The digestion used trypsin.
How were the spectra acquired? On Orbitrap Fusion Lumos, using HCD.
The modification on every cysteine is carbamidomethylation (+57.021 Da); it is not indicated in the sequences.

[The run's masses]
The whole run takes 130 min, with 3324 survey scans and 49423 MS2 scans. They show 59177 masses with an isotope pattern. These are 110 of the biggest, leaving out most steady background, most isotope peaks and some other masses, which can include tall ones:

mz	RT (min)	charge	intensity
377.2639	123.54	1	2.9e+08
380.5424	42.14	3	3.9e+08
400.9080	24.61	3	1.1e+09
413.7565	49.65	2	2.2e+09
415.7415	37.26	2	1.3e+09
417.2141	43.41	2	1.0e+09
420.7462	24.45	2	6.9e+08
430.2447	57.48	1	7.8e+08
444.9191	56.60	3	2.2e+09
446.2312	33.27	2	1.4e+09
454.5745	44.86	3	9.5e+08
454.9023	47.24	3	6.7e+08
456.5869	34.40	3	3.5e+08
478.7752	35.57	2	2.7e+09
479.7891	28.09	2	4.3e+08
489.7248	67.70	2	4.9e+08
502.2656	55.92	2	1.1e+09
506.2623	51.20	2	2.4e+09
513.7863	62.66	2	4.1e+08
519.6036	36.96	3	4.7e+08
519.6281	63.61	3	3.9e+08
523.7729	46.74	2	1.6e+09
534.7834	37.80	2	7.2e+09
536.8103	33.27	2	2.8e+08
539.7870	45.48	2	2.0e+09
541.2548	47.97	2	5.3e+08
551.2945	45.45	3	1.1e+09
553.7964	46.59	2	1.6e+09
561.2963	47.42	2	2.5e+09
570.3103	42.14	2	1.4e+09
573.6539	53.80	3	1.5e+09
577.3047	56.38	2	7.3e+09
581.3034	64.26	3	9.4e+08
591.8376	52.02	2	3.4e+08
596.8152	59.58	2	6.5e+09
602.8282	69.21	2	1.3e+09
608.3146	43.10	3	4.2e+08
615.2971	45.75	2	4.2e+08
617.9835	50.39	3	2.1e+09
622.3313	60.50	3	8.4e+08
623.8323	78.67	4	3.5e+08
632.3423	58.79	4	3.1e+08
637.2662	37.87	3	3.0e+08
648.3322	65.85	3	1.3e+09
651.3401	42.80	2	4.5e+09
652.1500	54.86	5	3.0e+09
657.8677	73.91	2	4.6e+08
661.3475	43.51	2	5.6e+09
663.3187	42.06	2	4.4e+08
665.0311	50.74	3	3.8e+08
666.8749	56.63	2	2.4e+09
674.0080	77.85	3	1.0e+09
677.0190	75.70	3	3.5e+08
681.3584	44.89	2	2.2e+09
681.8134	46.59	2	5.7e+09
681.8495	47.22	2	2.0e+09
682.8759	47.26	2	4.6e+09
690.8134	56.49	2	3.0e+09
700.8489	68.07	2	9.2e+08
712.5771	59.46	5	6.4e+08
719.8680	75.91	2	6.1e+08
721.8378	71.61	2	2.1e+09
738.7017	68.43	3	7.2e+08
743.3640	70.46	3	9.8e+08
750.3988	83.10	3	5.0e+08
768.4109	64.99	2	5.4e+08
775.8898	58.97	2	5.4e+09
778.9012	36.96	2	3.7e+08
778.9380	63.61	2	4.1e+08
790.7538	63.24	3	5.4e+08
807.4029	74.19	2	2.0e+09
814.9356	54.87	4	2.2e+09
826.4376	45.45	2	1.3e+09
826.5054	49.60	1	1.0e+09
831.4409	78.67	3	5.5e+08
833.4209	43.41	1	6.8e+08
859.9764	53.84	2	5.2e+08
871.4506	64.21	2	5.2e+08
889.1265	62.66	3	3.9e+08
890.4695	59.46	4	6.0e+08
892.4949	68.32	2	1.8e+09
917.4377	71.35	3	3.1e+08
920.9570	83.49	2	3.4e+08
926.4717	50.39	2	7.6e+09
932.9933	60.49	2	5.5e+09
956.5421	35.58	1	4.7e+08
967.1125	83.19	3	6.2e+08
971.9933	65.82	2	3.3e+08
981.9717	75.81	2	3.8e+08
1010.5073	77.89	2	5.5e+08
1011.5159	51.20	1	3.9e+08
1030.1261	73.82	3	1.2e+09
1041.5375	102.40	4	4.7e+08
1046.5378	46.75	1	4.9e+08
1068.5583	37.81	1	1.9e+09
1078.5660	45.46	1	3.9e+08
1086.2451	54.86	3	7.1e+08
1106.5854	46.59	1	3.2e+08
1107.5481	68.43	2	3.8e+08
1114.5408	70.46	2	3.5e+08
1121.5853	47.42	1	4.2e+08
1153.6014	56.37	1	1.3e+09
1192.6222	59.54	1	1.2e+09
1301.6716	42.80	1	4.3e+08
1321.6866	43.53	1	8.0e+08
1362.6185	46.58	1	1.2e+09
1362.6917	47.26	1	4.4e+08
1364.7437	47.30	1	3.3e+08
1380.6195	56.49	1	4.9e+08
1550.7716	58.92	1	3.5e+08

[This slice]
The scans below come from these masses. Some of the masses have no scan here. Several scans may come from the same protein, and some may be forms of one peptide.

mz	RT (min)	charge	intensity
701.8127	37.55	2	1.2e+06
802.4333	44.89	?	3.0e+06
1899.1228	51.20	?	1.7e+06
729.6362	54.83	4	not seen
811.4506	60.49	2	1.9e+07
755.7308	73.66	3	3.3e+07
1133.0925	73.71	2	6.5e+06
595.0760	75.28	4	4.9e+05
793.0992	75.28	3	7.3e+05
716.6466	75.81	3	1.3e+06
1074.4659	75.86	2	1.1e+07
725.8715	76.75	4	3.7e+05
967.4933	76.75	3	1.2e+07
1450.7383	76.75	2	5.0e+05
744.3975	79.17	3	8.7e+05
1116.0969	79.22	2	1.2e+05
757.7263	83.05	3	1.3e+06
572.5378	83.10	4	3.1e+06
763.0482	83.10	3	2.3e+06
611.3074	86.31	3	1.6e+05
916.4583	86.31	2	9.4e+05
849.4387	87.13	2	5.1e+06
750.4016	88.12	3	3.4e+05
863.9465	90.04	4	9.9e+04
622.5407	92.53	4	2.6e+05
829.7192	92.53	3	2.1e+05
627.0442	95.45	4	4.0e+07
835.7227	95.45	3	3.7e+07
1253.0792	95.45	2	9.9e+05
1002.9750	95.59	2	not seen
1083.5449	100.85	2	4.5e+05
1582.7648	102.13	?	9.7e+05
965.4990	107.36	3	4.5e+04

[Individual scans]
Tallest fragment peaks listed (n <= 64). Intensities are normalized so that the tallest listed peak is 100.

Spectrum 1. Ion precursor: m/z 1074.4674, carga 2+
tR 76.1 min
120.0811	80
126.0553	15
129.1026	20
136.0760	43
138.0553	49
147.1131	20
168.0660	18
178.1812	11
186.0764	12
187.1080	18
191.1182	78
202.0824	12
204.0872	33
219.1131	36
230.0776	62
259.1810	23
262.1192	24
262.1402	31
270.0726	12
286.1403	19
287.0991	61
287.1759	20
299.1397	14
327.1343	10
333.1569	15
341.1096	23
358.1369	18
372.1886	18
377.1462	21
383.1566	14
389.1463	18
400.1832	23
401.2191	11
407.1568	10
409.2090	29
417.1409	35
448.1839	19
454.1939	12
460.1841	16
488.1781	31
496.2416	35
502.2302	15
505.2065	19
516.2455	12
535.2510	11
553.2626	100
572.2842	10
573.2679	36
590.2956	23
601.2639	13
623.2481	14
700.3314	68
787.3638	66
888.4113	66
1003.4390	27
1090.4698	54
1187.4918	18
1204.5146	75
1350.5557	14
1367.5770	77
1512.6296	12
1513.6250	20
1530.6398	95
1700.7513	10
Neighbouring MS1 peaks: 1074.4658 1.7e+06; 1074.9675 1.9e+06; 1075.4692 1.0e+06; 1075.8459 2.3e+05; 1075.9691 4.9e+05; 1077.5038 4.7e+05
Identified fragments: y1 +K = 147.1131, y2 +D = 262.1402, y3 +F = 409.2090, y4 +S = 496.2416, y5 +G = 553.2626, y6 +F = 700.3314, y7 +S = 787.3638, y8 +T = 888.4113, y9 +D = 1003.4390, y10 +S = 1090.4698, y11 +N = 1204.5146, y12 +Y = 1367.5770, y13 +Y = 1530.6398, y15 +GI = 1700.7513, b2 +AF = 219.1131, b3 +N = 333.1569, b4 +D = 448.1839, b5 +G = 505.2065, y1-H2O = 129.1026, y5-H2O = 535.2510, y11-NH3 = 1187.4918, y12-NH3 = 1350.5557, y13-H2O = 1512.6296, y13-NH3 = 1513.6250, b5-NH3 = 488.1781, b6-NH3 = 601.2639, a2 = 191.1182, int NS = 202.0824, int ND = 230.0776, int FN = 262.1192, int DGI = 286.1403, int NDG = 287.0991, int YY-CO = 299.1397, int YY = 327.1343, int FND = 377.1462, int NDGI = 400.1832, int GSFD = 407.1568, imm(F) = 120.0811, imm(Y) = 136.0760
Hits:
- AFNDGIYYNSDTSFGSFDK (99%)

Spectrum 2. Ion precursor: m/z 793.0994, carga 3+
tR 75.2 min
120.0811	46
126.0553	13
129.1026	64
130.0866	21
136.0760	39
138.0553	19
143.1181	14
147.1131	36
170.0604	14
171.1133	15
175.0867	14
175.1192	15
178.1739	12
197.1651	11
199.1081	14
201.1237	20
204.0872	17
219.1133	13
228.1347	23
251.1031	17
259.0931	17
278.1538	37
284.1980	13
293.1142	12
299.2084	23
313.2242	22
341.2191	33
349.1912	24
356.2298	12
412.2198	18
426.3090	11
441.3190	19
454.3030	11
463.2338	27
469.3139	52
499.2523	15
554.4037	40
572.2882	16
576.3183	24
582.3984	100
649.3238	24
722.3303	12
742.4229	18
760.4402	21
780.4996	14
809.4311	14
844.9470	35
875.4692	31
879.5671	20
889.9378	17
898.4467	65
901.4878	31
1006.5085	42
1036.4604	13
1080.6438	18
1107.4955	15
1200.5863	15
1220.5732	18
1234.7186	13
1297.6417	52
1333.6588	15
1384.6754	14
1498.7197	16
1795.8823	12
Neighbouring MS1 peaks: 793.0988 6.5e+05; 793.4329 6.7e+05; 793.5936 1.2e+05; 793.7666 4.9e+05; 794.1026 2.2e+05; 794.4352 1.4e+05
Identified fragments: y1 +K = 147.1131, y2 +M = 278.1538, y3 +A = 349.1912, y4 +N = 463.2338, y5 +L = 576.3183, y7 +AI = 760.4402, y8 +D = 875.4692, y9 +M = 1006.5085, y10^2 +H = 572.2882, y11 +G = 1200.5863, y12 +P = 1297.6417, y12^2 = 649.3238, y13 +S = 1384.6754, y14 +N = 1498.7197, y17 +PTV = 1795.8823, y17^2 = 898.4467, b3 +KGI = 299.2084, b4 +G = 356.2298, b5 +L = 469.3139, b6 +I = 582.3984, b8 +PT = 780.4996, b9 +V = 879.5671, b11 +NS = 1080.6438, b13 +PG = 1234.7186, b16^2 +HMD = 809.4311, b17^2 +A = 844.9470, b18^2 +I = 901.4878, y1-H2O = 129.1026, y1-NH3 = 130.0866, y17-NH3^2 = 889.9378, a5 = 441.3190, a6 = 554.4037, int GI-CO = 143.1181, int GI = 171.1133, int PT = 199.1081, int TV = 201.1237, int LN = 228.1347, int IGL = 284.1980, int ILN = 341.2191, int PTVN = 412.2198, int PTVNS = 499.2523
Hits:
- KGIGLIPTVNSPGHMDAILNAMK (99%)

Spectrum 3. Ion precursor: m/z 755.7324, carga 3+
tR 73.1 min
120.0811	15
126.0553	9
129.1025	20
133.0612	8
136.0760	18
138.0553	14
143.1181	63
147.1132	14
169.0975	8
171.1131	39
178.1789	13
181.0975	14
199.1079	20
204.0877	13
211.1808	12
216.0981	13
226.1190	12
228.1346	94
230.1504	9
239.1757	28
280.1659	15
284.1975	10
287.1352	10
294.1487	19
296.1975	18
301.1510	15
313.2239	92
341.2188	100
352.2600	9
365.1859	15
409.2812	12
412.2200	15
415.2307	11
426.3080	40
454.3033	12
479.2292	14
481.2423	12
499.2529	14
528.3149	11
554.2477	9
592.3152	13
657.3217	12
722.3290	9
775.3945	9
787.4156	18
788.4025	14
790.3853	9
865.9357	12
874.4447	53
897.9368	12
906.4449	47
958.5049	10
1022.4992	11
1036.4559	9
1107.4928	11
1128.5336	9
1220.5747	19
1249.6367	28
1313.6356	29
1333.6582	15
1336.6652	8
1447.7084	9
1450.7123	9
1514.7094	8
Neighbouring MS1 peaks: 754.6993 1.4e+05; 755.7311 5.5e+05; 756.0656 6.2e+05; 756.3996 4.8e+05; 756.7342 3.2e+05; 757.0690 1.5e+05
Identified fragments: y1 +K = 147.1132, y2 +M[Oxidation] = 294.1487, y3 +A = 365.1859, y4 +N = 479.2292, y5 +L = 592.3152, y9 = 1022.4992, y12 +PGH = 1313.6356, y12^2 = 657.3217, y14 +NS = 1514.7094, y17^2 +PTV = 906.4449, b2 +GI = 171.1131, b3 +G = 228.1346, b4 +L = 341.2188, b5 +I = 454.3033, y1-H2O = 129.1025, y2-CH4SO = 230.1504, y4-CH4SO = 415.2307, y5-CH4SO = 528.3149, y9-CH4SO = 958.5049, y12-CH4SO = 1249.6367, y13-CH4SO = 1336.6652, y14-CH4SO = 1450.7123, y17-CH4SO^2 = 874.4447, y17-NH3^2 = 897.9368, a2 = 143.1181, a4 = 313.2239, a5 = 426.3080, int PT-H2O = 181.0975, int PT = 199.1079, int IGL = 284.1975, int VNS = 301.1510, int PTVN = 412.2200, int PTVNS = 499.2529
Hits:
- GIGLIPTVNSPGHMDAILNAM[Oxidation]K (99%)

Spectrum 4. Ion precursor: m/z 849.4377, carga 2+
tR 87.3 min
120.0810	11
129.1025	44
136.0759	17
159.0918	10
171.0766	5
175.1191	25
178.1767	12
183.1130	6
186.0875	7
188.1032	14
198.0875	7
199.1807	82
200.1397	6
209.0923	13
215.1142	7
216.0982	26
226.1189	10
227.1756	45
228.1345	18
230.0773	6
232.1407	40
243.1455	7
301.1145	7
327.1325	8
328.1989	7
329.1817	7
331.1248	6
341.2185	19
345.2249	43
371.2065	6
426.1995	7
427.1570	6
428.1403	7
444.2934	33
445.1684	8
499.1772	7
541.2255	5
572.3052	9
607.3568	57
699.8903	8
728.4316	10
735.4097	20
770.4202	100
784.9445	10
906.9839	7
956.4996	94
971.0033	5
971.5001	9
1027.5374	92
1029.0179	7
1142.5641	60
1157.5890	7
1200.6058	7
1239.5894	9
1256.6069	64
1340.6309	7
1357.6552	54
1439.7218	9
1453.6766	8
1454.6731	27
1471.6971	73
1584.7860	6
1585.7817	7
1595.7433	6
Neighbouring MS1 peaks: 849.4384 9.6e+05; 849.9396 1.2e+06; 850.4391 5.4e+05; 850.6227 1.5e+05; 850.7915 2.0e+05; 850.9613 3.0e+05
Identified fragments: y1 +R = 175.1191, y2 +G = 232.1407, y3 +L = 345.2249, y4 +V = 444.2934, y5 +Y = 607.3568, y6 +Y = 770.4202, y7 +W = 956.4996, y8 +A = 1027.5374, y9 +D = 1142.5641, y10 +N = 1256.6069, y11 +T = 1357.6552, y12 +N = 1471.6971, y13 +L = 1584.7860, b2 +IL = 227.1756, b3 +N = 341.2185, y2-NH3 = 215.1142, y3-NH3 = 328.1989, y10-NH3 = 1239.5894, y11-NH3 = 1340.6309, y12-H2O = 1453.6766, y12-NH3 = 1454.6731, a2 = 199.1807, int NT-CO = 188.1032, int NT-H2O = 198.0875, int LN-CO = 200.1397, int NT = 216.0982, int LN = 228.1345, int ND = 230.0773, int NDA = 301.1145, int YY = 327.1325, int LNT = 329.1817, int TND = 331.1248, int YYV = 426.1995, int NTND = 445.1684, imm(Y) = 136.0759, imm(W) = 159.0918, y13 M+1 = 1585.7817
Hits:
- ILNTNDAWYYVLGR (99%)

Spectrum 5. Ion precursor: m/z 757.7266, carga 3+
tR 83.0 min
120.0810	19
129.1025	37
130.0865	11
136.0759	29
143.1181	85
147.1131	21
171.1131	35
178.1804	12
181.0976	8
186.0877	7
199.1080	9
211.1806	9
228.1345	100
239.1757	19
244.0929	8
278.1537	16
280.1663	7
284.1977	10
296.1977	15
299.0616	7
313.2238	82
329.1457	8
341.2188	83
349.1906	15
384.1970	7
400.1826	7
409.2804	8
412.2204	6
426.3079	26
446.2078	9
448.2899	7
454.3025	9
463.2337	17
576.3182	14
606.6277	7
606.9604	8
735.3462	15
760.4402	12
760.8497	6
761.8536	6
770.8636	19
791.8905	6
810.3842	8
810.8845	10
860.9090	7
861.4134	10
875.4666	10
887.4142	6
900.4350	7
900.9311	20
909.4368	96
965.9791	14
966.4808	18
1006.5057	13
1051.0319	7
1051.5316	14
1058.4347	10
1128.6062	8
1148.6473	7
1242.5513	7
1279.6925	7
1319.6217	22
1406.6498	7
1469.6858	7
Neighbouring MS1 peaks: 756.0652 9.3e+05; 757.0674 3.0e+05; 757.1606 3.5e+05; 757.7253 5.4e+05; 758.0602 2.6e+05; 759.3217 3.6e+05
Identified fragments: no assignments
Hits: unassigned

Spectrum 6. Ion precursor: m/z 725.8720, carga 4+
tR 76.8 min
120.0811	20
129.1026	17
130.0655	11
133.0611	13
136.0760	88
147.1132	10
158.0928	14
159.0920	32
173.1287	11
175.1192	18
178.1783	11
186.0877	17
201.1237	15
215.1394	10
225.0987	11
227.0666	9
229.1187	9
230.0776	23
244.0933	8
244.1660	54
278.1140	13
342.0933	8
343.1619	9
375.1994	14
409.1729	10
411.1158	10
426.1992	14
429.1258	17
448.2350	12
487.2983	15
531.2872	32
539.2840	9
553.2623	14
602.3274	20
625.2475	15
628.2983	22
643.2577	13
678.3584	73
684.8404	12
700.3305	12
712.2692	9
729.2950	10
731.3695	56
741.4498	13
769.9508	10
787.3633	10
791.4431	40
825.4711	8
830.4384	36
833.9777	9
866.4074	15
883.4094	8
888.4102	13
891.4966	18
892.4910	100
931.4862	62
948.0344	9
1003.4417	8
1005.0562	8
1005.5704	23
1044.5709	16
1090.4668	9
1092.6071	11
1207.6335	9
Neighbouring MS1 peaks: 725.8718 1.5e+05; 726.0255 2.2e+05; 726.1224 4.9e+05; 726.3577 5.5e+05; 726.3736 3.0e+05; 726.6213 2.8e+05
Identified fragments: y1 +K = 147.1132, y2 +P = 244.1660, y7 = 741.4498, y15^2 = 769.9508, y16^2 +Q = 833.9777, y17^2 +D = 891.4966, y18^2 +L = 948.0344, y19^2 +N = 1005.0562, b2 +NA = 186.0877, b7 = 729.2950, y1-H2O = 129.1026, y8-NH3 = 825.4711, b7-NH3 = 712.2692, a2 = 158.0928, int ADG = 244.0933, int NLD = 343.1619, imm(Y) = 136.0760, imm(W) = 159.0920
Hits:
- NADGQGWYNLDQGLNGIKNTPITSVPK (90%)
Another precursor seems to contribute: EDDSLTIFGVAER (2+, m/z 726.36): y1 = 175.1192, y3 = 375.1994, y5 = 531.2872, y6 = 678.3584, y7 = 791.4431, y8 = 892.4910, y9 = 1005.5704, y10 = 1092.6071, y11 = 1207.6335

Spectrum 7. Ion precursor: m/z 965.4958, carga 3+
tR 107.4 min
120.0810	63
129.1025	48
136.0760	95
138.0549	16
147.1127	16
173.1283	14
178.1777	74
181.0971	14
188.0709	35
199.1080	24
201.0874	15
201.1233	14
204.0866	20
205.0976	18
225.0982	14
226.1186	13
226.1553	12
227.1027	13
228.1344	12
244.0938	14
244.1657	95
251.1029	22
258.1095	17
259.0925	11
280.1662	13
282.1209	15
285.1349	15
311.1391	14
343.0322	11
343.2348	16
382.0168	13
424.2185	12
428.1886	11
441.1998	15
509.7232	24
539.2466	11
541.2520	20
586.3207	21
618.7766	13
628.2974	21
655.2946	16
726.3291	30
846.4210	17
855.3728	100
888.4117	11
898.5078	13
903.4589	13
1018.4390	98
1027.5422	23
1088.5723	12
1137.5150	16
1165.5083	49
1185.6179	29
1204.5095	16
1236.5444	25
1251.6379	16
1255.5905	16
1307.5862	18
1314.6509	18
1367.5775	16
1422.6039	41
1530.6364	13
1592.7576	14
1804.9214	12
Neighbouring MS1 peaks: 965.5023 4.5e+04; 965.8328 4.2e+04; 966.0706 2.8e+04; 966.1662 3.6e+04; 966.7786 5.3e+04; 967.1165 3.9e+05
Identified fragments: y1 +W = 205.0976, b2 +TP = 199.1080, b10 = 1088.5723, b11 +Y = 1251.6379, b15^2 = 846.4210, b16 +L = 1804.9214, b2-H2O = 181.0971, imm(F) = 120.0810, imm(Y) = 136.0760
Hits:
- TPFNQLASTKYPEVDLPTVGSMLSIW (60%)
- something unlisted (40%)

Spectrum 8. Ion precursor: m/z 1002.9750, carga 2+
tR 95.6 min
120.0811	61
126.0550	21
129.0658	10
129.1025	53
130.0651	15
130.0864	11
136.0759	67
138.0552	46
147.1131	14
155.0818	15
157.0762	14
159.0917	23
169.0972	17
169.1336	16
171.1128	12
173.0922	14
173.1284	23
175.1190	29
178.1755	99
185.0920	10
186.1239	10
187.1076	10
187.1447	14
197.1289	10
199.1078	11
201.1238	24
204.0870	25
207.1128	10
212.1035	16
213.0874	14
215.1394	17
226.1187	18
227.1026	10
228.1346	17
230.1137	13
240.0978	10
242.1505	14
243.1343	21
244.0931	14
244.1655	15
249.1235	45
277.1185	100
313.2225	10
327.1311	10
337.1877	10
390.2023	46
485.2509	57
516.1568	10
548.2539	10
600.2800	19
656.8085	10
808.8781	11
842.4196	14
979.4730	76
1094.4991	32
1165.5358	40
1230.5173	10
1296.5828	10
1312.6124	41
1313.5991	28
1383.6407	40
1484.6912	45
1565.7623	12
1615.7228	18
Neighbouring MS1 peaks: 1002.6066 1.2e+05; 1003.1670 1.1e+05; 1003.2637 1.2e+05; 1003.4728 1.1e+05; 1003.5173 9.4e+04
Identified fragments: y1 +R = 175.1190, y3 +YF = 485.2509, y4 +D = 600.2800, y6 +NK = 842.4196, y7 +H = 979.4730, y8 +D = 1094.4991, y9 +A = 1165.5358, y10 +F = 1312.6124, y10^2 = 656.8085, y11 +A = 1383.6407, y12 +T = 1484.6912, y13 +M = 1615.7228, b2 +FE = 277.1185, b3 +L = 390.2023, a2 = 249.1235, int TA-H2O = 155.0818, int TA = 173.0922, int EL-CO = 215.1394, int EL = 243.1343, imm(F) = 120.0811, imm(Y) = 136.0759
Hits:
- FELMTAFADHNKDYFR (99%)

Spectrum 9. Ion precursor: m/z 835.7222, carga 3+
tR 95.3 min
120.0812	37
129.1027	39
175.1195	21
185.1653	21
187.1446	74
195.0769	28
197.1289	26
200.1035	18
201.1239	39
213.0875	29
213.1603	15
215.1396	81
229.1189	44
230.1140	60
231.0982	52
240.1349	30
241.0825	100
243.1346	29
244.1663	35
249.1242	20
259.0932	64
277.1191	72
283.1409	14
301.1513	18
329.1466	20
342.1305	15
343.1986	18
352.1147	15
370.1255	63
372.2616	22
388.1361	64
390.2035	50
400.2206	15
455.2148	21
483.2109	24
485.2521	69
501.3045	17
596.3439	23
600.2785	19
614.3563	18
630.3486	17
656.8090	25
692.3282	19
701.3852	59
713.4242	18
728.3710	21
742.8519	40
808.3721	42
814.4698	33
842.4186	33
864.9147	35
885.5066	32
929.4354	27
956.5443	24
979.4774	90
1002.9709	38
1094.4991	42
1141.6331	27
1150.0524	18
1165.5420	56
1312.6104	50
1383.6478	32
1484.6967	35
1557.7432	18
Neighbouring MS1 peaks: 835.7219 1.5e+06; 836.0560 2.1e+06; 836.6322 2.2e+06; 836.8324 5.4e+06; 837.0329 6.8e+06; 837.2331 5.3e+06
Against scan 8, this peptide measures about 500.21 Da heavier. Recurring here: that scan's y6, y7, y8, y9, y10, y10^2, y11 and y12.
Identified fragments: y1 +R = 175.1195, y3 +YF = 485.2521, y4 +D = 600.2785, y5 +K = 728.3710, y6 +N = 842.4186, y7 +H = 979.4774, y8 +D = 1094.4991, y9 +A = 1165.5420, y10 +F = 1312.6104, y10^2 = 656.8090, y11 +A = 1383.6478, y11^2 = 692.3282, y12 +T = 1484.6967, y12^2 = 742.8519, y13^2 +M = 808.3721, y14^2 +L = 864.9147, y15^2 +E = 929.4354, y16^2 +F = 1002.9709, b2 +EE = 259.0932, b3 +E = 388.1361, b2-H2O = 241.0825, b3-H2O = 370.1255, b4-H2O = 483.2109, a2 = 231.0982, int EI-CO = 215.1396, int EI = 243.1346, int FE-CO = 249.1242, int FE = 277.1191, int EIF = 390.2035, imm(F) = 120.0812
Hits:
- EEEIFELMTAFADHNKDYFR (99%)

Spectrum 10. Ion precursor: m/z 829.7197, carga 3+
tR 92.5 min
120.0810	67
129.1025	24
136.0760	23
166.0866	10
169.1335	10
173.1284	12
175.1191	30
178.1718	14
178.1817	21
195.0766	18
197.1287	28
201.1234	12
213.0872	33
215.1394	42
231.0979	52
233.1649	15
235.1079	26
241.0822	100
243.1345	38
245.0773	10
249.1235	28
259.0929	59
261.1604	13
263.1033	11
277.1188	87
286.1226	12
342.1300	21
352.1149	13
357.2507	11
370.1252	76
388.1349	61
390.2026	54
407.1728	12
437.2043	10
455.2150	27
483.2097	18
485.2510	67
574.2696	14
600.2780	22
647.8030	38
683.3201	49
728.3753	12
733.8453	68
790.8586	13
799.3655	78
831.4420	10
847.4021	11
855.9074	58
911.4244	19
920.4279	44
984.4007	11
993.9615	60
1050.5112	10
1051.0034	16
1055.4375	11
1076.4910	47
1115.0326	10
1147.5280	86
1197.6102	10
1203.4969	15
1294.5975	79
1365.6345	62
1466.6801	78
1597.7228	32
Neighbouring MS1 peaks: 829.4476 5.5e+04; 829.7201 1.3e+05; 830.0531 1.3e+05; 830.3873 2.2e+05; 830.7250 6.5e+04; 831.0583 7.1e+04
Relative to scan 9, this peptide measures about 18.01 Da lighter. Shared peaks include that scan's b2, b3, y1, y3, y4 and y5. Shifted by that mass, divided by the ion's charge: scan 9's y8 to 1076.4910, y9 to 1147.5280, y10 to 1294.5975, y10^2 to 647.8030, y11 to 1365.6345.
Identified fragments: y1 +R = 175.1191, y3 +YF = 485.2510, y4 +D = 600.2780, y5 +K = 728.3753, y8 +D[Dehydrated]HN = 1076.4910, y9 +A = 1147.5280, y9^2 = 574.2696, y10 +F = 1294.5975, y10^2 = 647.8030, y11 +A = 1365.6345, y11^2 = 683.3201, y12 +T = 1466.6801, y12^2 = 733.8453, y13 +M = 1597.7228, y13^2 = 799.3655, y14^2 +L = 855.9074, y15^2 +E = 920.4279, y16^2 +F = 993.9615, y17^2 +I = 1050.5112, y18^2 +E = 1115.0326, b2 +EE = 259.0929, b3 +E = 388.1349, y13-NH3^2 = 790.8586, y14-NH3^2 = 847.4021, y15-H2O^2 = 911.4244, b2-H2O = 241.0822, b3-H2O = 370.1252, b4-H2O = 483.2097, a2 = 231.0979, int EI-CO = 215.1394, int IF-CO = 233.1649, int EI = 243.1345, int FE-CO = 249.1235, int IF = 261.1604, int FE = 277.1188, int EIF = 390.2026, imm(F) = 120.0810, imm(Y) = 136.0760
Hits:
- EEEIFELMTAFAD[Dehydrated]HNKDYFR (85%)
- something unlisted (15%)

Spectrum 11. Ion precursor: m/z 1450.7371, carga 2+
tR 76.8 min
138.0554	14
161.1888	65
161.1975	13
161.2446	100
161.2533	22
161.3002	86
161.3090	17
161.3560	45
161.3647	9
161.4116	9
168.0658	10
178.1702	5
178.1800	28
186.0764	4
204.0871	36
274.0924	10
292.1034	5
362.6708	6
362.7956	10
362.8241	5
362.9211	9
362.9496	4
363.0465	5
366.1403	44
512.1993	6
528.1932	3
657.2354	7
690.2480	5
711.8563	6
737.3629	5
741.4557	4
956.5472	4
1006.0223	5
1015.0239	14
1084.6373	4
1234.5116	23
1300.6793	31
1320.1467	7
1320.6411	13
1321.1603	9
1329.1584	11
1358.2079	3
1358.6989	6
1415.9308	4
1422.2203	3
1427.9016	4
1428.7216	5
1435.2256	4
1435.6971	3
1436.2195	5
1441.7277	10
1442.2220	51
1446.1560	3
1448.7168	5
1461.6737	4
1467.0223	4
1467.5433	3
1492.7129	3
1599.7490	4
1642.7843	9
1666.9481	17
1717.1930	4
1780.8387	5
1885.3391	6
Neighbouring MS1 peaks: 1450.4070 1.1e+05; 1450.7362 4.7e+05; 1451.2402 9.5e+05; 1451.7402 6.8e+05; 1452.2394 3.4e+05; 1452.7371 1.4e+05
Identified fragments: y7 = 741.4557, y9 +NT = 956.5472, y10 +K = 1084.6373, y16 = 1666.9481, y24^2 = 1300.6793, y25^2 +D = 1358.2079, b11 = 1234.5116, b25^2 = 1329.1584, b25-H2O^2 = 1320.1467, b25-NH3^2 = 1320.6411, precursor-H2O^2 = 1441.7277, precursor-NH3^2 = 1442.2220, y25^2 M+1 = 1358.6989
Hits:
- NADGQGWYNLDQGLNGIKNTPITSVPK (90%)

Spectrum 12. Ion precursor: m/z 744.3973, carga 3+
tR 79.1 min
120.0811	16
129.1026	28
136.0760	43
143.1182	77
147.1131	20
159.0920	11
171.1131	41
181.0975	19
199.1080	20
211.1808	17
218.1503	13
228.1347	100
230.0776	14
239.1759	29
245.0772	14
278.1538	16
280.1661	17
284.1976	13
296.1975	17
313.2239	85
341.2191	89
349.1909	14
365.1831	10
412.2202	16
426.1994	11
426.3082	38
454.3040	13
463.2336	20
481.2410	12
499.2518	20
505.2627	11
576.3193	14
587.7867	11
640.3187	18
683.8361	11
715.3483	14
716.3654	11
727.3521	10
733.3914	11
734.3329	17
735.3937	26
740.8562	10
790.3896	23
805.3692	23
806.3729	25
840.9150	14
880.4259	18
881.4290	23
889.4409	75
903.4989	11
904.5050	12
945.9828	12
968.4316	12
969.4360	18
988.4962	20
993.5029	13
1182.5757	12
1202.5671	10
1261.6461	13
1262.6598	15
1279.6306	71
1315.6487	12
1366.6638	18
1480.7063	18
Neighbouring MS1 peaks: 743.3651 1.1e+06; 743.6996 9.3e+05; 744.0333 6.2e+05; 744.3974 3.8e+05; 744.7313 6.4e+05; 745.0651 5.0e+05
Relative to scan 3, the neutral mass is about 34.01 Da lighter. The peaks in common include scan 3's b2, b3, b4, b5 and y1. Moved by the same mass, divided by the ion's charge: that scan's y9 to 988.4962, y12 to 1279.6306, y12^2 to 640.3187, y14 to 1480.7063, y17^2 to 889.4409.
Identified fragments: y1 +K = 147.1131, y2 +M = 278.1538, y3 +A = 349.1909, y4 +N = 463.2336, y5 +L = 576.3193, y9 = 988.4962, y11 +GH = 1182.5757, y12 +P = 1279.6306, y12^2 = 640.3187, y13 +S = 1366.6638, y13^2 = 683.8361, y14 +N = 1480.7063, y14^2 = 740.8562, y15^2 +V = 790.3896, y16^2 +T = 840.9150, y17^2 +P = 889.4409, y18^2 +I = 945.9828, b2 +GI = 171.1131, b3 +G = 228.1347, b4 +L = 341.2191, b5 +I = 454.3040, y1-H2O = 129.1026, a2 = 143.1182, a4 = 313.2239, a5 = 426.3082, int PT-H2O = 181.0975, int PT = 199.1080, int IGL = 284.1976, int PTVN = 412.2202, int PTVNS = 499.2518
Hits:
- GIGLIPTVNSPGHMD[Dehydrated]AILNAMK (85%)
- something unlisted (15%)

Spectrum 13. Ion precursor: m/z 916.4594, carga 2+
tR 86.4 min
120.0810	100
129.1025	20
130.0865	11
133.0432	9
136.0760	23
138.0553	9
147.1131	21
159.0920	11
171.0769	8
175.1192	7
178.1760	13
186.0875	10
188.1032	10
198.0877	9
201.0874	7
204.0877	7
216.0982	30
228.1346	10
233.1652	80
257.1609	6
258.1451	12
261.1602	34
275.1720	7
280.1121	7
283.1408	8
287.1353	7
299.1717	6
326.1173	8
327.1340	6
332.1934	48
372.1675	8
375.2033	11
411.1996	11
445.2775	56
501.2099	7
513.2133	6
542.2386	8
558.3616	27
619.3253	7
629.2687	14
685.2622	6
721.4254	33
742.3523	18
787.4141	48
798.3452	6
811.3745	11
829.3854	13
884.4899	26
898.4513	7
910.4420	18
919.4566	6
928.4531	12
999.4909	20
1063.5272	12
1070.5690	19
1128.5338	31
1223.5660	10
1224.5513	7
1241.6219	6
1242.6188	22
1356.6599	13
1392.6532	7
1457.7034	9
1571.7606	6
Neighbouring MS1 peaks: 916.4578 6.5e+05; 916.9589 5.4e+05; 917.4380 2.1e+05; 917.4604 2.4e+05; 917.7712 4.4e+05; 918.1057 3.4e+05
Identified fragments: y1 +K = 147.1131, y2 +Q = 275.1720, y3 +G = 332.1934, y4 +L = 445.2775, y5 +I = 558.3616, y6 +Y = 721.4254, y7 +Y = 884.4899, y8 +W = 1070.5690, y10 +GD = 1242.6188, y11 +N = 1356.6599, y12 +T = 1457.7034, y13 +N = 1571.7606, b2 +FL = 261.1602, b3 +N = 375.2033, y1-H2O = 129.1025, y1-NH3 = 130.0865, y2-H2O = 257.1609, y2-NH3 = 258.1451, a2 = 233.1652, int GQ = 186.0875, int NT-CO = 188.1032, int NT-H2O = 198.0877, int NT = 216.0982, int LN = 228.1346, int LGQ = 299.1717, int YY = 327.1340, int WYY = 513.2133, imm(F) = 120.0810, imm(Y) = 136.0760, imm(W) = 159.0920
Hits:
- FLNTNGDWYYILGQK (99%)

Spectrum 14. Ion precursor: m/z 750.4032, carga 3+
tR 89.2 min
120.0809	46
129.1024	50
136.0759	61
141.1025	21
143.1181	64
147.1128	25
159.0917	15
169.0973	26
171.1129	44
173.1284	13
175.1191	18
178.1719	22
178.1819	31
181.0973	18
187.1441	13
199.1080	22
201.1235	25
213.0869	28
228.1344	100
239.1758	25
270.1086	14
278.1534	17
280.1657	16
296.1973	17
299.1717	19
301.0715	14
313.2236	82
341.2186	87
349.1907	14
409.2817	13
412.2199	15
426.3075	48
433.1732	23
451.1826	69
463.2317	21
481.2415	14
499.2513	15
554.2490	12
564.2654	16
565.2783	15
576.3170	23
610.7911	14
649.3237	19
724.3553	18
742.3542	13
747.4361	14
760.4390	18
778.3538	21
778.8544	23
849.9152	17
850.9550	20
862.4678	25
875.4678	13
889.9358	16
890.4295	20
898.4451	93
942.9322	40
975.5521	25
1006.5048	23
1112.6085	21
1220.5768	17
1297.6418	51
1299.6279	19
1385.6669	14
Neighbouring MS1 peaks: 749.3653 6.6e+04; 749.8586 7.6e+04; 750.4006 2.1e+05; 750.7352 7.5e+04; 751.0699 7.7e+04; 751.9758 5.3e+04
Relative to scan 3, the neutral mass is about 15.99 Da lighter. Shared peaks include scan 3's b2, b3, b4 and y1. Shifted by that mass: that scan's y2 to 278.1534, y3 to 349.1907, y4 to 463.2317, y5 to 576.3170, y9 to 1006.5048.
Identified fragments: y1 +K = 147.1128, y2 +M = 278.1534, y3 +A = 349.1907, y4 +N = 463.2317, y5 +L = 576.3170, y7 +AI = 760.4390, y8 +D = 875.4678, y9 +M = 1006.5048, y12 +PGH = 1297.6418, y12^2 = 649.3237, y16^2 = 849.9152, y17^2 +P = 898.4451, b2 +GI = 171.1129, b3 +G = 228.1344, b4 +L = 341.2186, y1-H2O = 129.1024, y17-NH3^2 = 889.9358, a2 = 143.1181, a4 = 313.2236, int LNA = 299.1717, int PTVN = 412.2199, int PTVNS = 499.2513, y17-NH3^2 M+1 = 890.4295
Hits:
- GIGLIPTVNSPGHMDAILNAMK (99%)

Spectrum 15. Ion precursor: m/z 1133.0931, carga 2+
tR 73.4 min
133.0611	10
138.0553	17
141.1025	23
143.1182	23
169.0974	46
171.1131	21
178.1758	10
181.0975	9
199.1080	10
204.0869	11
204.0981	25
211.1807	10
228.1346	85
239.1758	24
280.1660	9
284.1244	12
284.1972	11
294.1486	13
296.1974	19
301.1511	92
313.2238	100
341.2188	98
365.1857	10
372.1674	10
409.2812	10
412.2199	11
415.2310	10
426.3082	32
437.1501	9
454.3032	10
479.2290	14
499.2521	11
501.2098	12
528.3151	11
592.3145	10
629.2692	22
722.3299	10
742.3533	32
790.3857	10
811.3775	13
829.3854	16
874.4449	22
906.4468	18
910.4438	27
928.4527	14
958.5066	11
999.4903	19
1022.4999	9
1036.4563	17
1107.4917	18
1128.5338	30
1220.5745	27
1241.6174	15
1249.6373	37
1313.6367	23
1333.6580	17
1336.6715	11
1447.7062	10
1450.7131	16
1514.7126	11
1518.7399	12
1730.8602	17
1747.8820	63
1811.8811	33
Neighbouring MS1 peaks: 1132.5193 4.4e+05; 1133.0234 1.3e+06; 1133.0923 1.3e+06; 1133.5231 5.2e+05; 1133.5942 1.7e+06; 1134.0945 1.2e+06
The same neutral mass as scan 3, in a different charge state and at about the same time. Shared peaks include that scan's y2, y3, y4, y5, y9, y12, y14 and y17^2.
Identified fragments: y2 +M[Oxidation]K = 294.1486, y3 +A = 365.1857, y4 +N = 479.2290, y5 +L = 592.3145, y9 = 1022.4999, y12 +PGH = 1313.6367, y14 +NS = 1514.7126, y17 +PTV = 1811.8811, y17^2 = 906.4468, b2 +GI = 171.1131, b3 +G = 228.1346, b4 +L = 341.2188, b5 +I = 454.3032, y4-CH4SO = 415.2310, y5-CH4SO = 528.3151, y9-CH4SO = 958.5066, y12-CH4SO = 1249.6373, y13-CH4SO = 1336.6715, y14-CH4SO = 1450.7131, y17-CH4SO = 1747.8820, y17-CH4SO^2 = 874.4449, a2 = 143.1182, a4 = 313.2238, a5 = 426.3082, int IGL = 284.1972, int VNS = 301.1511, int PTVN = 412.2199, int PTVNS = 499.2521
Hits:
- GIGLIPTVNSPGHMDAILNAM[Oxidation]K (99%)

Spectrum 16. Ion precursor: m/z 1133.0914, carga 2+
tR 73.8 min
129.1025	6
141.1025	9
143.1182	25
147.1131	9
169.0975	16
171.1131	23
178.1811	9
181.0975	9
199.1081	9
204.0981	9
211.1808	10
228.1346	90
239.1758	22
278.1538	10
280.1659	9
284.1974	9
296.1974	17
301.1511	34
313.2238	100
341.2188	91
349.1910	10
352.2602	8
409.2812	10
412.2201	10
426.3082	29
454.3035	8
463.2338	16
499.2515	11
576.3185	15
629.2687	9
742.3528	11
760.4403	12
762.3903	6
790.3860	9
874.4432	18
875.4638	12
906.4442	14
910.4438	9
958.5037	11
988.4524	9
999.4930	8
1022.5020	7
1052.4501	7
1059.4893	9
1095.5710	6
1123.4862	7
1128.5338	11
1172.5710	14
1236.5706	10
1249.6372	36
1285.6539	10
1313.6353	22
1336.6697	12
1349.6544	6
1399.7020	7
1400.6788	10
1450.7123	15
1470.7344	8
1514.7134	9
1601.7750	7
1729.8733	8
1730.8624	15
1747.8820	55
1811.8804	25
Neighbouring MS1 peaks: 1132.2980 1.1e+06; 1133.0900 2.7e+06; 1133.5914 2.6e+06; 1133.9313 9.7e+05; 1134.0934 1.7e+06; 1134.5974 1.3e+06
Same precursor as scan 15 and at about the same time. A modification may sit on another residue here, which would move the fragments between the two sites. Recurring here: scan 15's b3, b4, b5, y9, y12, y14, y17 and y17^2.
Identified fragments: y1 +K = 147.1131, y2 +M = 278.1538, y3 +A = 349.1910, y4 +N = 463.2338, y5 +L = 576.3185, y7 +AI = 760.4403, y8 +D = 875.4638, y9 +M[Oxidation] = 1022.5020, y12 +PGH = 1313.6353, y13 +S = 1400.6788, y14 +N = 1514.7134, y17 +PTV = 1811.8804, y17^2 = 906.4442, b2 +GI = 171.1131, b3 +G = 228.1346, b4 +L = 341.2188, b5 +I = 454.3035, y1-H2O = 129.1025, y9-CH4SO = 958.5037, y12-CH4SO = 1249.6372, y13-CH4SO = 1336.6697, y14-CH4SO = 1450.7123, y17-CH4SO = 1747.8820, y17-CH4SO^2 = 874.4432, y21-H2O^2 = 1095.5710, a2 = 143.1182, a4 = 313.2238, a5 = 426.3082, int IGL = 284.1974, int VNS = 301.1511, int PTVN = 412.2201, int PTVNS = 499.2515
Hits:
- GIGLIPTVNSPGHM[Oxidation]DAILNAMK (99%)

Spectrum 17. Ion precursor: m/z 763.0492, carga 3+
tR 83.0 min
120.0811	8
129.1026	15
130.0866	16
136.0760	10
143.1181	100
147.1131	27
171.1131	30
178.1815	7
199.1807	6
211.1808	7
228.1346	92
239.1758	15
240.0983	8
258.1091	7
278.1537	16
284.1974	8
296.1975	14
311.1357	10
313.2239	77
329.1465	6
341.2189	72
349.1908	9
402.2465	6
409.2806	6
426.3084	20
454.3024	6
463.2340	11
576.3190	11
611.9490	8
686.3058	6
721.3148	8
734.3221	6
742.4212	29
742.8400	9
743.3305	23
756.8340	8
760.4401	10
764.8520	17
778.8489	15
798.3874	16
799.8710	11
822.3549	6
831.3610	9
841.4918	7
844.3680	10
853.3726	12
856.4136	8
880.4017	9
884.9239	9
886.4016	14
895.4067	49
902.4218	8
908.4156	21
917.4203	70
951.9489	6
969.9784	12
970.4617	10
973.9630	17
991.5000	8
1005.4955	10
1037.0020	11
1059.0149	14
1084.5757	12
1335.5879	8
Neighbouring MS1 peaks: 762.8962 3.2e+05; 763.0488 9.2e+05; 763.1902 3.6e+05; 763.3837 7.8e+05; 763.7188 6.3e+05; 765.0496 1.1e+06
Compared with scan 14, this peptide measures about 37.94 Da heavier. Recurring here: scan 14's b3, b4, y1, y2, y3, y4, y5 and y7. Moved by the same mass, divided by the ion's charge: that scan's y12 to 1335.5879, y17^2 to 917.4203.
Identified fragments: y1 +K = 147.1131, y2 +M = 278.1537, y3 +A = 349.1908, y4 +N = 463.2340, y5 +L = 576.3190, y7 +AI = 760.4401, y12 = 1335.5879, y17^2 = 917.4203, y18^2 +I = 973.9630, y20^2 +GL = 1059.0149, b2 +GI = 171.1131, b3 +G = 228.1346, b4 +L = 341.2189, b5 +I = 454.3024, b16^2 = 799.8710, b17^2 +I = 856.4136, b19^2 +LN = 969.9784, b20^2 +A = 1005.4955, y1-H2O = 129.1026, y1-NH3 = 130.0866, y8-H2O = 895.4067, y17-H2O^2 = 908.4156, a2 = 143.1181, a4 = 313.2239, a5 = 426.3084, int IGL = 284.1974
Hits:
- GIGLIPTVNSPGHMDAILNAMK, carrying a calcium ion in place of two protons (+37.947 Da) at an undetermined site (90%)

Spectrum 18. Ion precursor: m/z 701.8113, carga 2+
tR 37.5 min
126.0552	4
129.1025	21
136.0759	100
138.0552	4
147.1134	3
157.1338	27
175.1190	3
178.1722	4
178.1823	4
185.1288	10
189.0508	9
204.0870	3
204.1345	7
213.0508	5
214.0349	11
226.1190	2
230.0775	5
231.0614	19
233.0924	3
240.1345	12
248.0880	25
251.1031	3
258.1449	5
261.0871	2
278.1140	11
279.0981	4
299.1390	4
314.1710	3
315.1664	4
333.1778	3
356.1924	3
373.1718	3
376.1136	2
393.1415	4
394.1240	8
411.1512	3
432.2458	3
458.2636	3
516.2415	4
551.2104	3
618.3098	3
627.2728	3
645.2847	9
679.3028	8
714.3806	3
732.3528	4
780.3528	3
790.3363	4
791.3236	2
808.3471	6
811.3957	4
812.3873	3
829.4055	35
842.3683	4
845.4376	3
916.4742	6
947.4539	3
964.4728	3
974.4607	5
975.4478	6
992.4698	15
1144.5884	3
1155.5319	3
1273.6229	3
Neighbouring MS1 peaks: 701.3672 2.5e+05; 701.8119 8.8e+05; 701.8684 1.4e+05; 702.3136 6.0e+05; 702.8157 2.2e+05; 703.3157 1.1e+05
Identified fragments: y2 +ND = 248.0880, y3 +Y = 411.1512, b2 +AI = 185.1288, b3 +E = 314.1710, b7 = 714.3806, b8 +D = 829.4055, b9 +Y = 992.4698, b10 +Y = 1155.5319, y2-H2O = 230.0775, y2-NH3 = 231.0614, y3-H2O = 393.1415, y3-NH3 = 394.1240, b8-H2O = 811.3957, b9-H2O = 974.4607, b9-NH3 = 975.4478, a2 = 157.1338, a9 = 964.4728, int EK-H2O = 240.1345, int DY-CO = 251.1031, int EK = 258.1449, int YN = 278.1140, int DY = 279.0981, int EKG = 315.1664, imm(Y) = 136.0759
Hits:
- AIEKGTNDYYND (99%)

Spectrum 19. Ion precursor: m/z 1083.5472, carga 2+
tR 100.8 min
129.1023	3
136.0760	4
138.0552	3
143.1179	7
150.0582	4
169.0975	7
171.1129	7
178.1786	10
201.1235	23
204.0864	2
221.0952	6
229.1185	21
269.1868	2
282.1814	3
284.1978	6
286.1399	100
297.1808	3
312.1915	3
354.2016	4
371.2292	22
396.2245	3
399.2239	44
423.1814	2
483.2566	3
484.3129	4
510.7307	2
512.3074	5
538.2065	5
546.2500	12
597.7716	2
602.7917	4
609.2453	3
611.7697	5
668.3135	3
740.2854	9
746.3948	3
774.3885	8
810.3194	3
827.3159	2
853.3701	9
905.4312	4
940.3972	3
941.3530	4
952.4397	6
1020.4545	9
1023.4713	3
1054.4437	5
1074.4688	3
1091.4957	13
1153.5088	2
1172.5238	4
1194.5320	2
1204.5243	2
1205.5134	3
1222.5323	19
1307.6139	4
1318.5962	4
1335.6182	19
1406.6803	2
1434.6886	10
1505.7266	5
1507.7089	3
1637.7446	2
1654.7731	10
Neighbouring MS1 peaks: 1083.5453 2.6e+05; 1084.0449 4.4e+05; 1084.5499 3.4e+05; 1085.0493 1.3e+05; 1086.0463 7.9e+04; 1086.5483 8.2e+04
Identified fragments: y1 +M = 150.0582, y2 +A = 221.0952, y11 = 1172.5238, y16 = 1654.7731, b2 +DI = 229.1185, b3 +G = 286.1399, b4 +L = 399.2239, b5 +I = 512.3074, y16-NH3 = 1637.7446, a2 = 201.1235, a4 = 371.2292, a5 = 484.3129, int IG-CO = 143.1179, int PA = 169.0975, int IG = 171.1129, int IPA = 282.1814, int IGL = 284.1978, int PAIN = 396.2245, int PGHM = 423.1814, int PAINS = 483.2566, int PGHMD = 538.2065, int PGHMDA = 609.2453
Hits:
- DIGLIPAINSPGHMDAMLVAM (90%)

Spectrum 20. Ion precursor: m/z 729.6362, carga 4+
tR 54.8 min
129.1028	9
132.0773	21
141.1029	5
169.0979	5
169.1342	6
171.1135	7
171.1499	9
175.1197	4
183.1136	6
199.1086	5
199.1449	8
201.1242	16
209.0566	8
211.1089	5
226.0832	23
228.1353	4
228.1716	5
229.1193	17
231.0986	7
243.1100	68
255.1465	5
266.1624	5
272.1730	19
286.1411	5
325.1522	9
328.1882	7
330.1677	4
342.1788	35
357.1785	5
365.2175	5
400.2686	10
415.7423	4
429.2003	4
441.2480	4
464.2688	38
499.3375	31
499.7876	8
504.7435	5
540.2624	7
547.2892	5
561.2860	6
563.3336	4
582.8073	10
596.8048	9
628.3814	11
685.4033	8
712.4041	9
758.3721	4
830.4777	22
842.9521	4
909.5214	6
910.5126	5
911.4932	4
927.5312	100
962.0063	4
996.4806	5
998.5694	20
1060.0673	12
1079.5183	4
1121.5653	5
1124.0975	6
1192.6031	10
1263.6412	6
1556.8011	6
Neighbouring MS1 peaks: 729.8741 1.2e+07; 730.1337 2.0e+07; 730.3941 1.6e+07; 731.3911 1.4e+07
Identified fragments: y1 +R = 175.1197, y2 +P = 272.1730, y3 +K = 400.2686, y4 +V = 499.3375, y5 +E = 628.3814, y6^2 +T = 365.2175, y7 +T = 830.4777, y7^2 = 415.7423, y8 +P = 927.5312, y8^2 = 464.2688, y9 +A = 998.5694, y9^2 = 499.7876, y15 = 1556.8011, y16^2 +K = 842.9521, y18^2 +TH = 962.0063, y20^2 +PV = 1060.0673, y22^2 +GA = 1124.0975, b2 +NQ = 243.1100, b3 +V = 342.1788, b4 +V = 441.2480, y2-NH3 = 255.1465, y6-NH3 = 712.4041, y8-H2O = 909.5214, y8-NH3 = 910.5126, b2-NH3 = 226.0832, b3-NH3 = 325.1522, int AP-CO = 141.1029, int AP = 169.0979, int GL = 171.1135, int VV-CO = 171.1499, int VT-H2O = 183.1136, int PT = 199.1086, int VV = 199.1449, int VT = 201.1242, int VE-H2O = 211.1089, int QV = 228.1353, int VK = 228.1716, int VE = 229.1193, int TE = 231.0986, int HK = 266.1624, int EVG = 286.1411, int VVE = 328.1882, int TEV = 330.1677, int EVGA = 357.1785, int PTTE = 429.2003, int PVTHK = 563.3336
Hits:
- NQVVEVGAPVTHKGDESGLAPTTEVKPR (99%)

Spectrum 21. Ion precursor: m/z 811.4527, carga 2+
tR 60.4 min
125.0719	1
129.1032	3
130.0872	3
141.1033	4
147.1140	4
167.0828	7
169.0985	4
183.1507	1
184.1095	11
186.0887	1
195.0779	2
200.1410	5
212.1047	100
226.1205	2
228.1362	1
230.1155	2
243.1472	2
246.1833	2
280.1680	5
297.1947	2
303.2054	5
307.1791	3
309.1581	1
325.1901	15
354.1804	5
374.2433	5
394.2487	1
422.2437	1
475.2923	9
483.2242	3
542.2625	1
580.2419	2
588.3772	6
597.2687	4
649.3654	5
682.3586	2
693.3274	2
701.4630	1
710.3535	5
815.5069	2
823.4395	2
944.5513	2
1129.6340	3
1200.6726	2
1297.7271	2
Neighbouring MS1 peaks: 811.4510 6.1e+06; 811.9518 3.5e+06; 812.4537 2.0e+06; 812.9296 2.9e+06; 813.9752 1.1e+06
Identified fragments: y1 +K = 147.1140, y2 +V = 246.1833, y3 +G = 303.2054, y4 +A = 374.2433, y5 +T = 475.2923, y6 +I = 588.3772, y7 +I = 701.4630, y8 +N = 815.5069, y9 +E = 944.5513, y11 +GQ = 1129.6340, y12 +A = 1200.6726, y13 +P = 1297.7271, y13^2 = 649.3654, b2 +PN = 212.1047, b3 +L = 325.1901, b4 +P = 422.2437, y1-H2O = 129.1032, y1-NH3 = 130.0872, b2-NH3 = 195.0779, b3-H2O = 307.1791, a2 = 184.1095, a3 = 297.1947, a4 = 394.2487, int PA-CO = 141.1033, int PA = 169.0985, int GQ = 186.0887, int NL-CO = 200.1410, int PAG = 226.1205, int NL = 228.1362, int TAG = 230.1155, int PAGQ = 354.1804, int PAGQE = 483.2242, int PAGQEN = 597.2687
Hits:
- PNLPAGQENIITAGVK (99%)

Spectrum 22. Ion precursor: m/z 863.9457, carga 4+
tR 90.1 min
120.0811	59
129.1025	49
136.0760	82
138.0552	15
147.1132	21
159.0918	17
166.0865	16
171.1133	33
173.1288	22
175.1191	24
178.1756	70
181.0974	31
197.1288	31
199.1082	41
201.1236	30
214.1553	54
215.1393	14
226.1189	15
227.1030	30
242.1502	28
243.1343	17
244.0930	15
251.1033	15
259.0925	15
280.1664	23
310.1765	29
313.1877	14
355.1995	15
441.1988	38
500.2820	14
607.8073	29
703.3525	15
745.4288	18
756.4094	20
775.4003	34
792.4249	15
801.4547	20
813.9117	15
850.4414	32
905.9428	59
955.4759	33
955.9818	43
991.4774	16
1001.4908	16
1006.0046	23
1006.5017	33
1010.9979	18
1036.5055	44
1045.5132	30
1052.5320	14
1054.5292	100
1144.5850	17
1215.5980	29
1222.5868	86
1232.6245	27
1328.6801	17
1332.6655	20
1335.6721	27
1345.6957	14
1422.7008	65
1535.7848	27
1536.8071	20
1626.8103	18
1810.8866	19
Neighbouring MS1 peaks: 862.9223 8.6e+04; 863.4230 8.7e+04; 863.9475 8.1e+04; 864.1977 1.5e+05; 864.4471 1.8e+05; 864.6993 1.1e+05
Identified fragments: y1 +K = 147.1132, y2 +Y = 310.1765, y7 = 850.4414, y9 +AD = 1036.5055, y10 +W = 1222.5868, y11 +I = 1335.6721, y12 +S = 1422.7008, y13 +L = 1535.7848, y16 +GSM = 1810.8866, y16^2 = 905.9428, y17^2 +V = 955.4759, y18^2 +T = 1006.0046, y19^2 +P = 1054.5292, y19^3 = 703.3525, b2 +QL = 242.1502, b3 +A = 313.1877, b7 = 792.4249, b11 = 1232.6245, b12 +L = 1345.6957, y1-H2O = 129.1025, b7-NH3 = 775.4003, b9-NH3 = 1001.4908, b11-NH3 = 1215.5980, b11-H2O^2 = 607.8073, b12-NH3 = 1328.6801, a2 = 214.1553, int PT-CO = 171.1133, int TV-CO = 173.1288, int PT-H2O = 181.0974, int PT = 199.1082, int TV = 201.1236, int PE = 227.1030, int PTVG = 355.1995, int PEVD = 441.1988, imm(Y) = 136.0760, imm(W) = 159.0918, y17^2 M+1 = 955.9818, y18^2 M+1 = 1006.5017
Hits:
- QLASTKYPEVDLPTVGSMLSIWADRPSAEYK (99%)

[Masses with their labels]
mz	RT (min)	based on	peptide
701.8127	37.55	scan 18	AIEKGTNDYYND
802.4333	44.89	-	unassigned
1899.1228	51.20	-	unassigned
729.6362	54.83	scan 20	NQVVEVGAPVTHKGDESGLAPTTEVKPR
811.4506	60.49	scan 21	PNLPAGQENIITAGVK
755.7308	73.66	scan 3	GIGLIPTVNSPGHMDAILNAM[Oxidation]K
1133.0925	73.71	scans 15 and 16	GIGLIPTVNSPGHM[Oxidation]DAILNAMK
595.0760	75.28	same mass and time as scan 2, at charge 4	KGIGLIPTVNSPGHMDAILNAMK
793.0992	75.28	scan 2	KGIGLIPTVNSPGHMDAILNAMK
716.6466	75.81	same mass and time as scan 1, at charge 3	AFNDGIYYNSDTSFGSFDK
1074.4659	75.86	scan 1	AFNDGIYYNSDTSFGSFDK
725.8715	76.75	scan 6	NADGQGWYNLDQGLNGIKNTPITSVPK
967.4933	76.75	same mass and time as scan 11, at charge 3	NADGQGWYNLDQGLNGIKNTPITSVPK
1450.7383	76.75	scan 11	NADGQGWYNLDQGLNGIKNTPITSVPK
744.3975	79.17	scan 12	GIGLIPTVNSPGHMD[Dehydrated]AILNAMK
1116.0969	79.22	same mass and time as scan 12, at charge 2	GIGLIPTVNSPGHMD[Dehydrated]AILNAMK
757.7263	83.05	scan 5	unassigned
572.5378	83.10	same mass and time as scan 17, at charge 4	GIGLIPTVNSPGHMDAILNAMK plus a calcium ion in place of two protons (+37.947 Da), site not determined
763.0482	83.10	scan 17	GIGLIPTVNSPGHMDAILNAMK with a calcium ion in place of two protons (+37.947 Da) (unlocalised)
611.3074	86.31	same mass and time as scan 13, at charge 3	FLNTNGDWYYILGQK
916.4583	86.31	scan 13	FLNTNGDWYYILGQK
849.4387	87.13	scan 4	ILNTNDAWYYVLGR
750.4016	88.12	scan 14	GIGLIPTVNSPGHMDAILNAMK
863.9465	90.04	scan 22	QLASTKYPEVDLPTVGSMLSIWADRPSAEYK
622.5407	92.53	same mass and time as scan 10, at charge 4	EEEIFELMTAFAD[Dehydrated]HNKDYFR
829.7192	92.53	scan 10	EEEIFELMTAFAD[Dehydrated]HNKDYFR
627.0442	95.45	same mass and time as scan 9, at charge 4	EEEIFELMTAFADHNKDYFR
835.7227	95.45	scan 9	EEEIFELMTAFADHNKDYFR
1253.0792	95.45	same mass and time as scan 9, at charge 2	EEEIFELMTAFADHNKDYFR
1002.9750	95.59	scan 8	FELMTAFADHNKDYFR
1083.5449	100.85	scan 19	DIGLIPAINSPGHMDAMLVAM
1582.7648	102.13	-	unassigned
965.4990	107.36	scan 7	TPFNQLASTKYPEVDLPTVGSMLSIW (uncertain)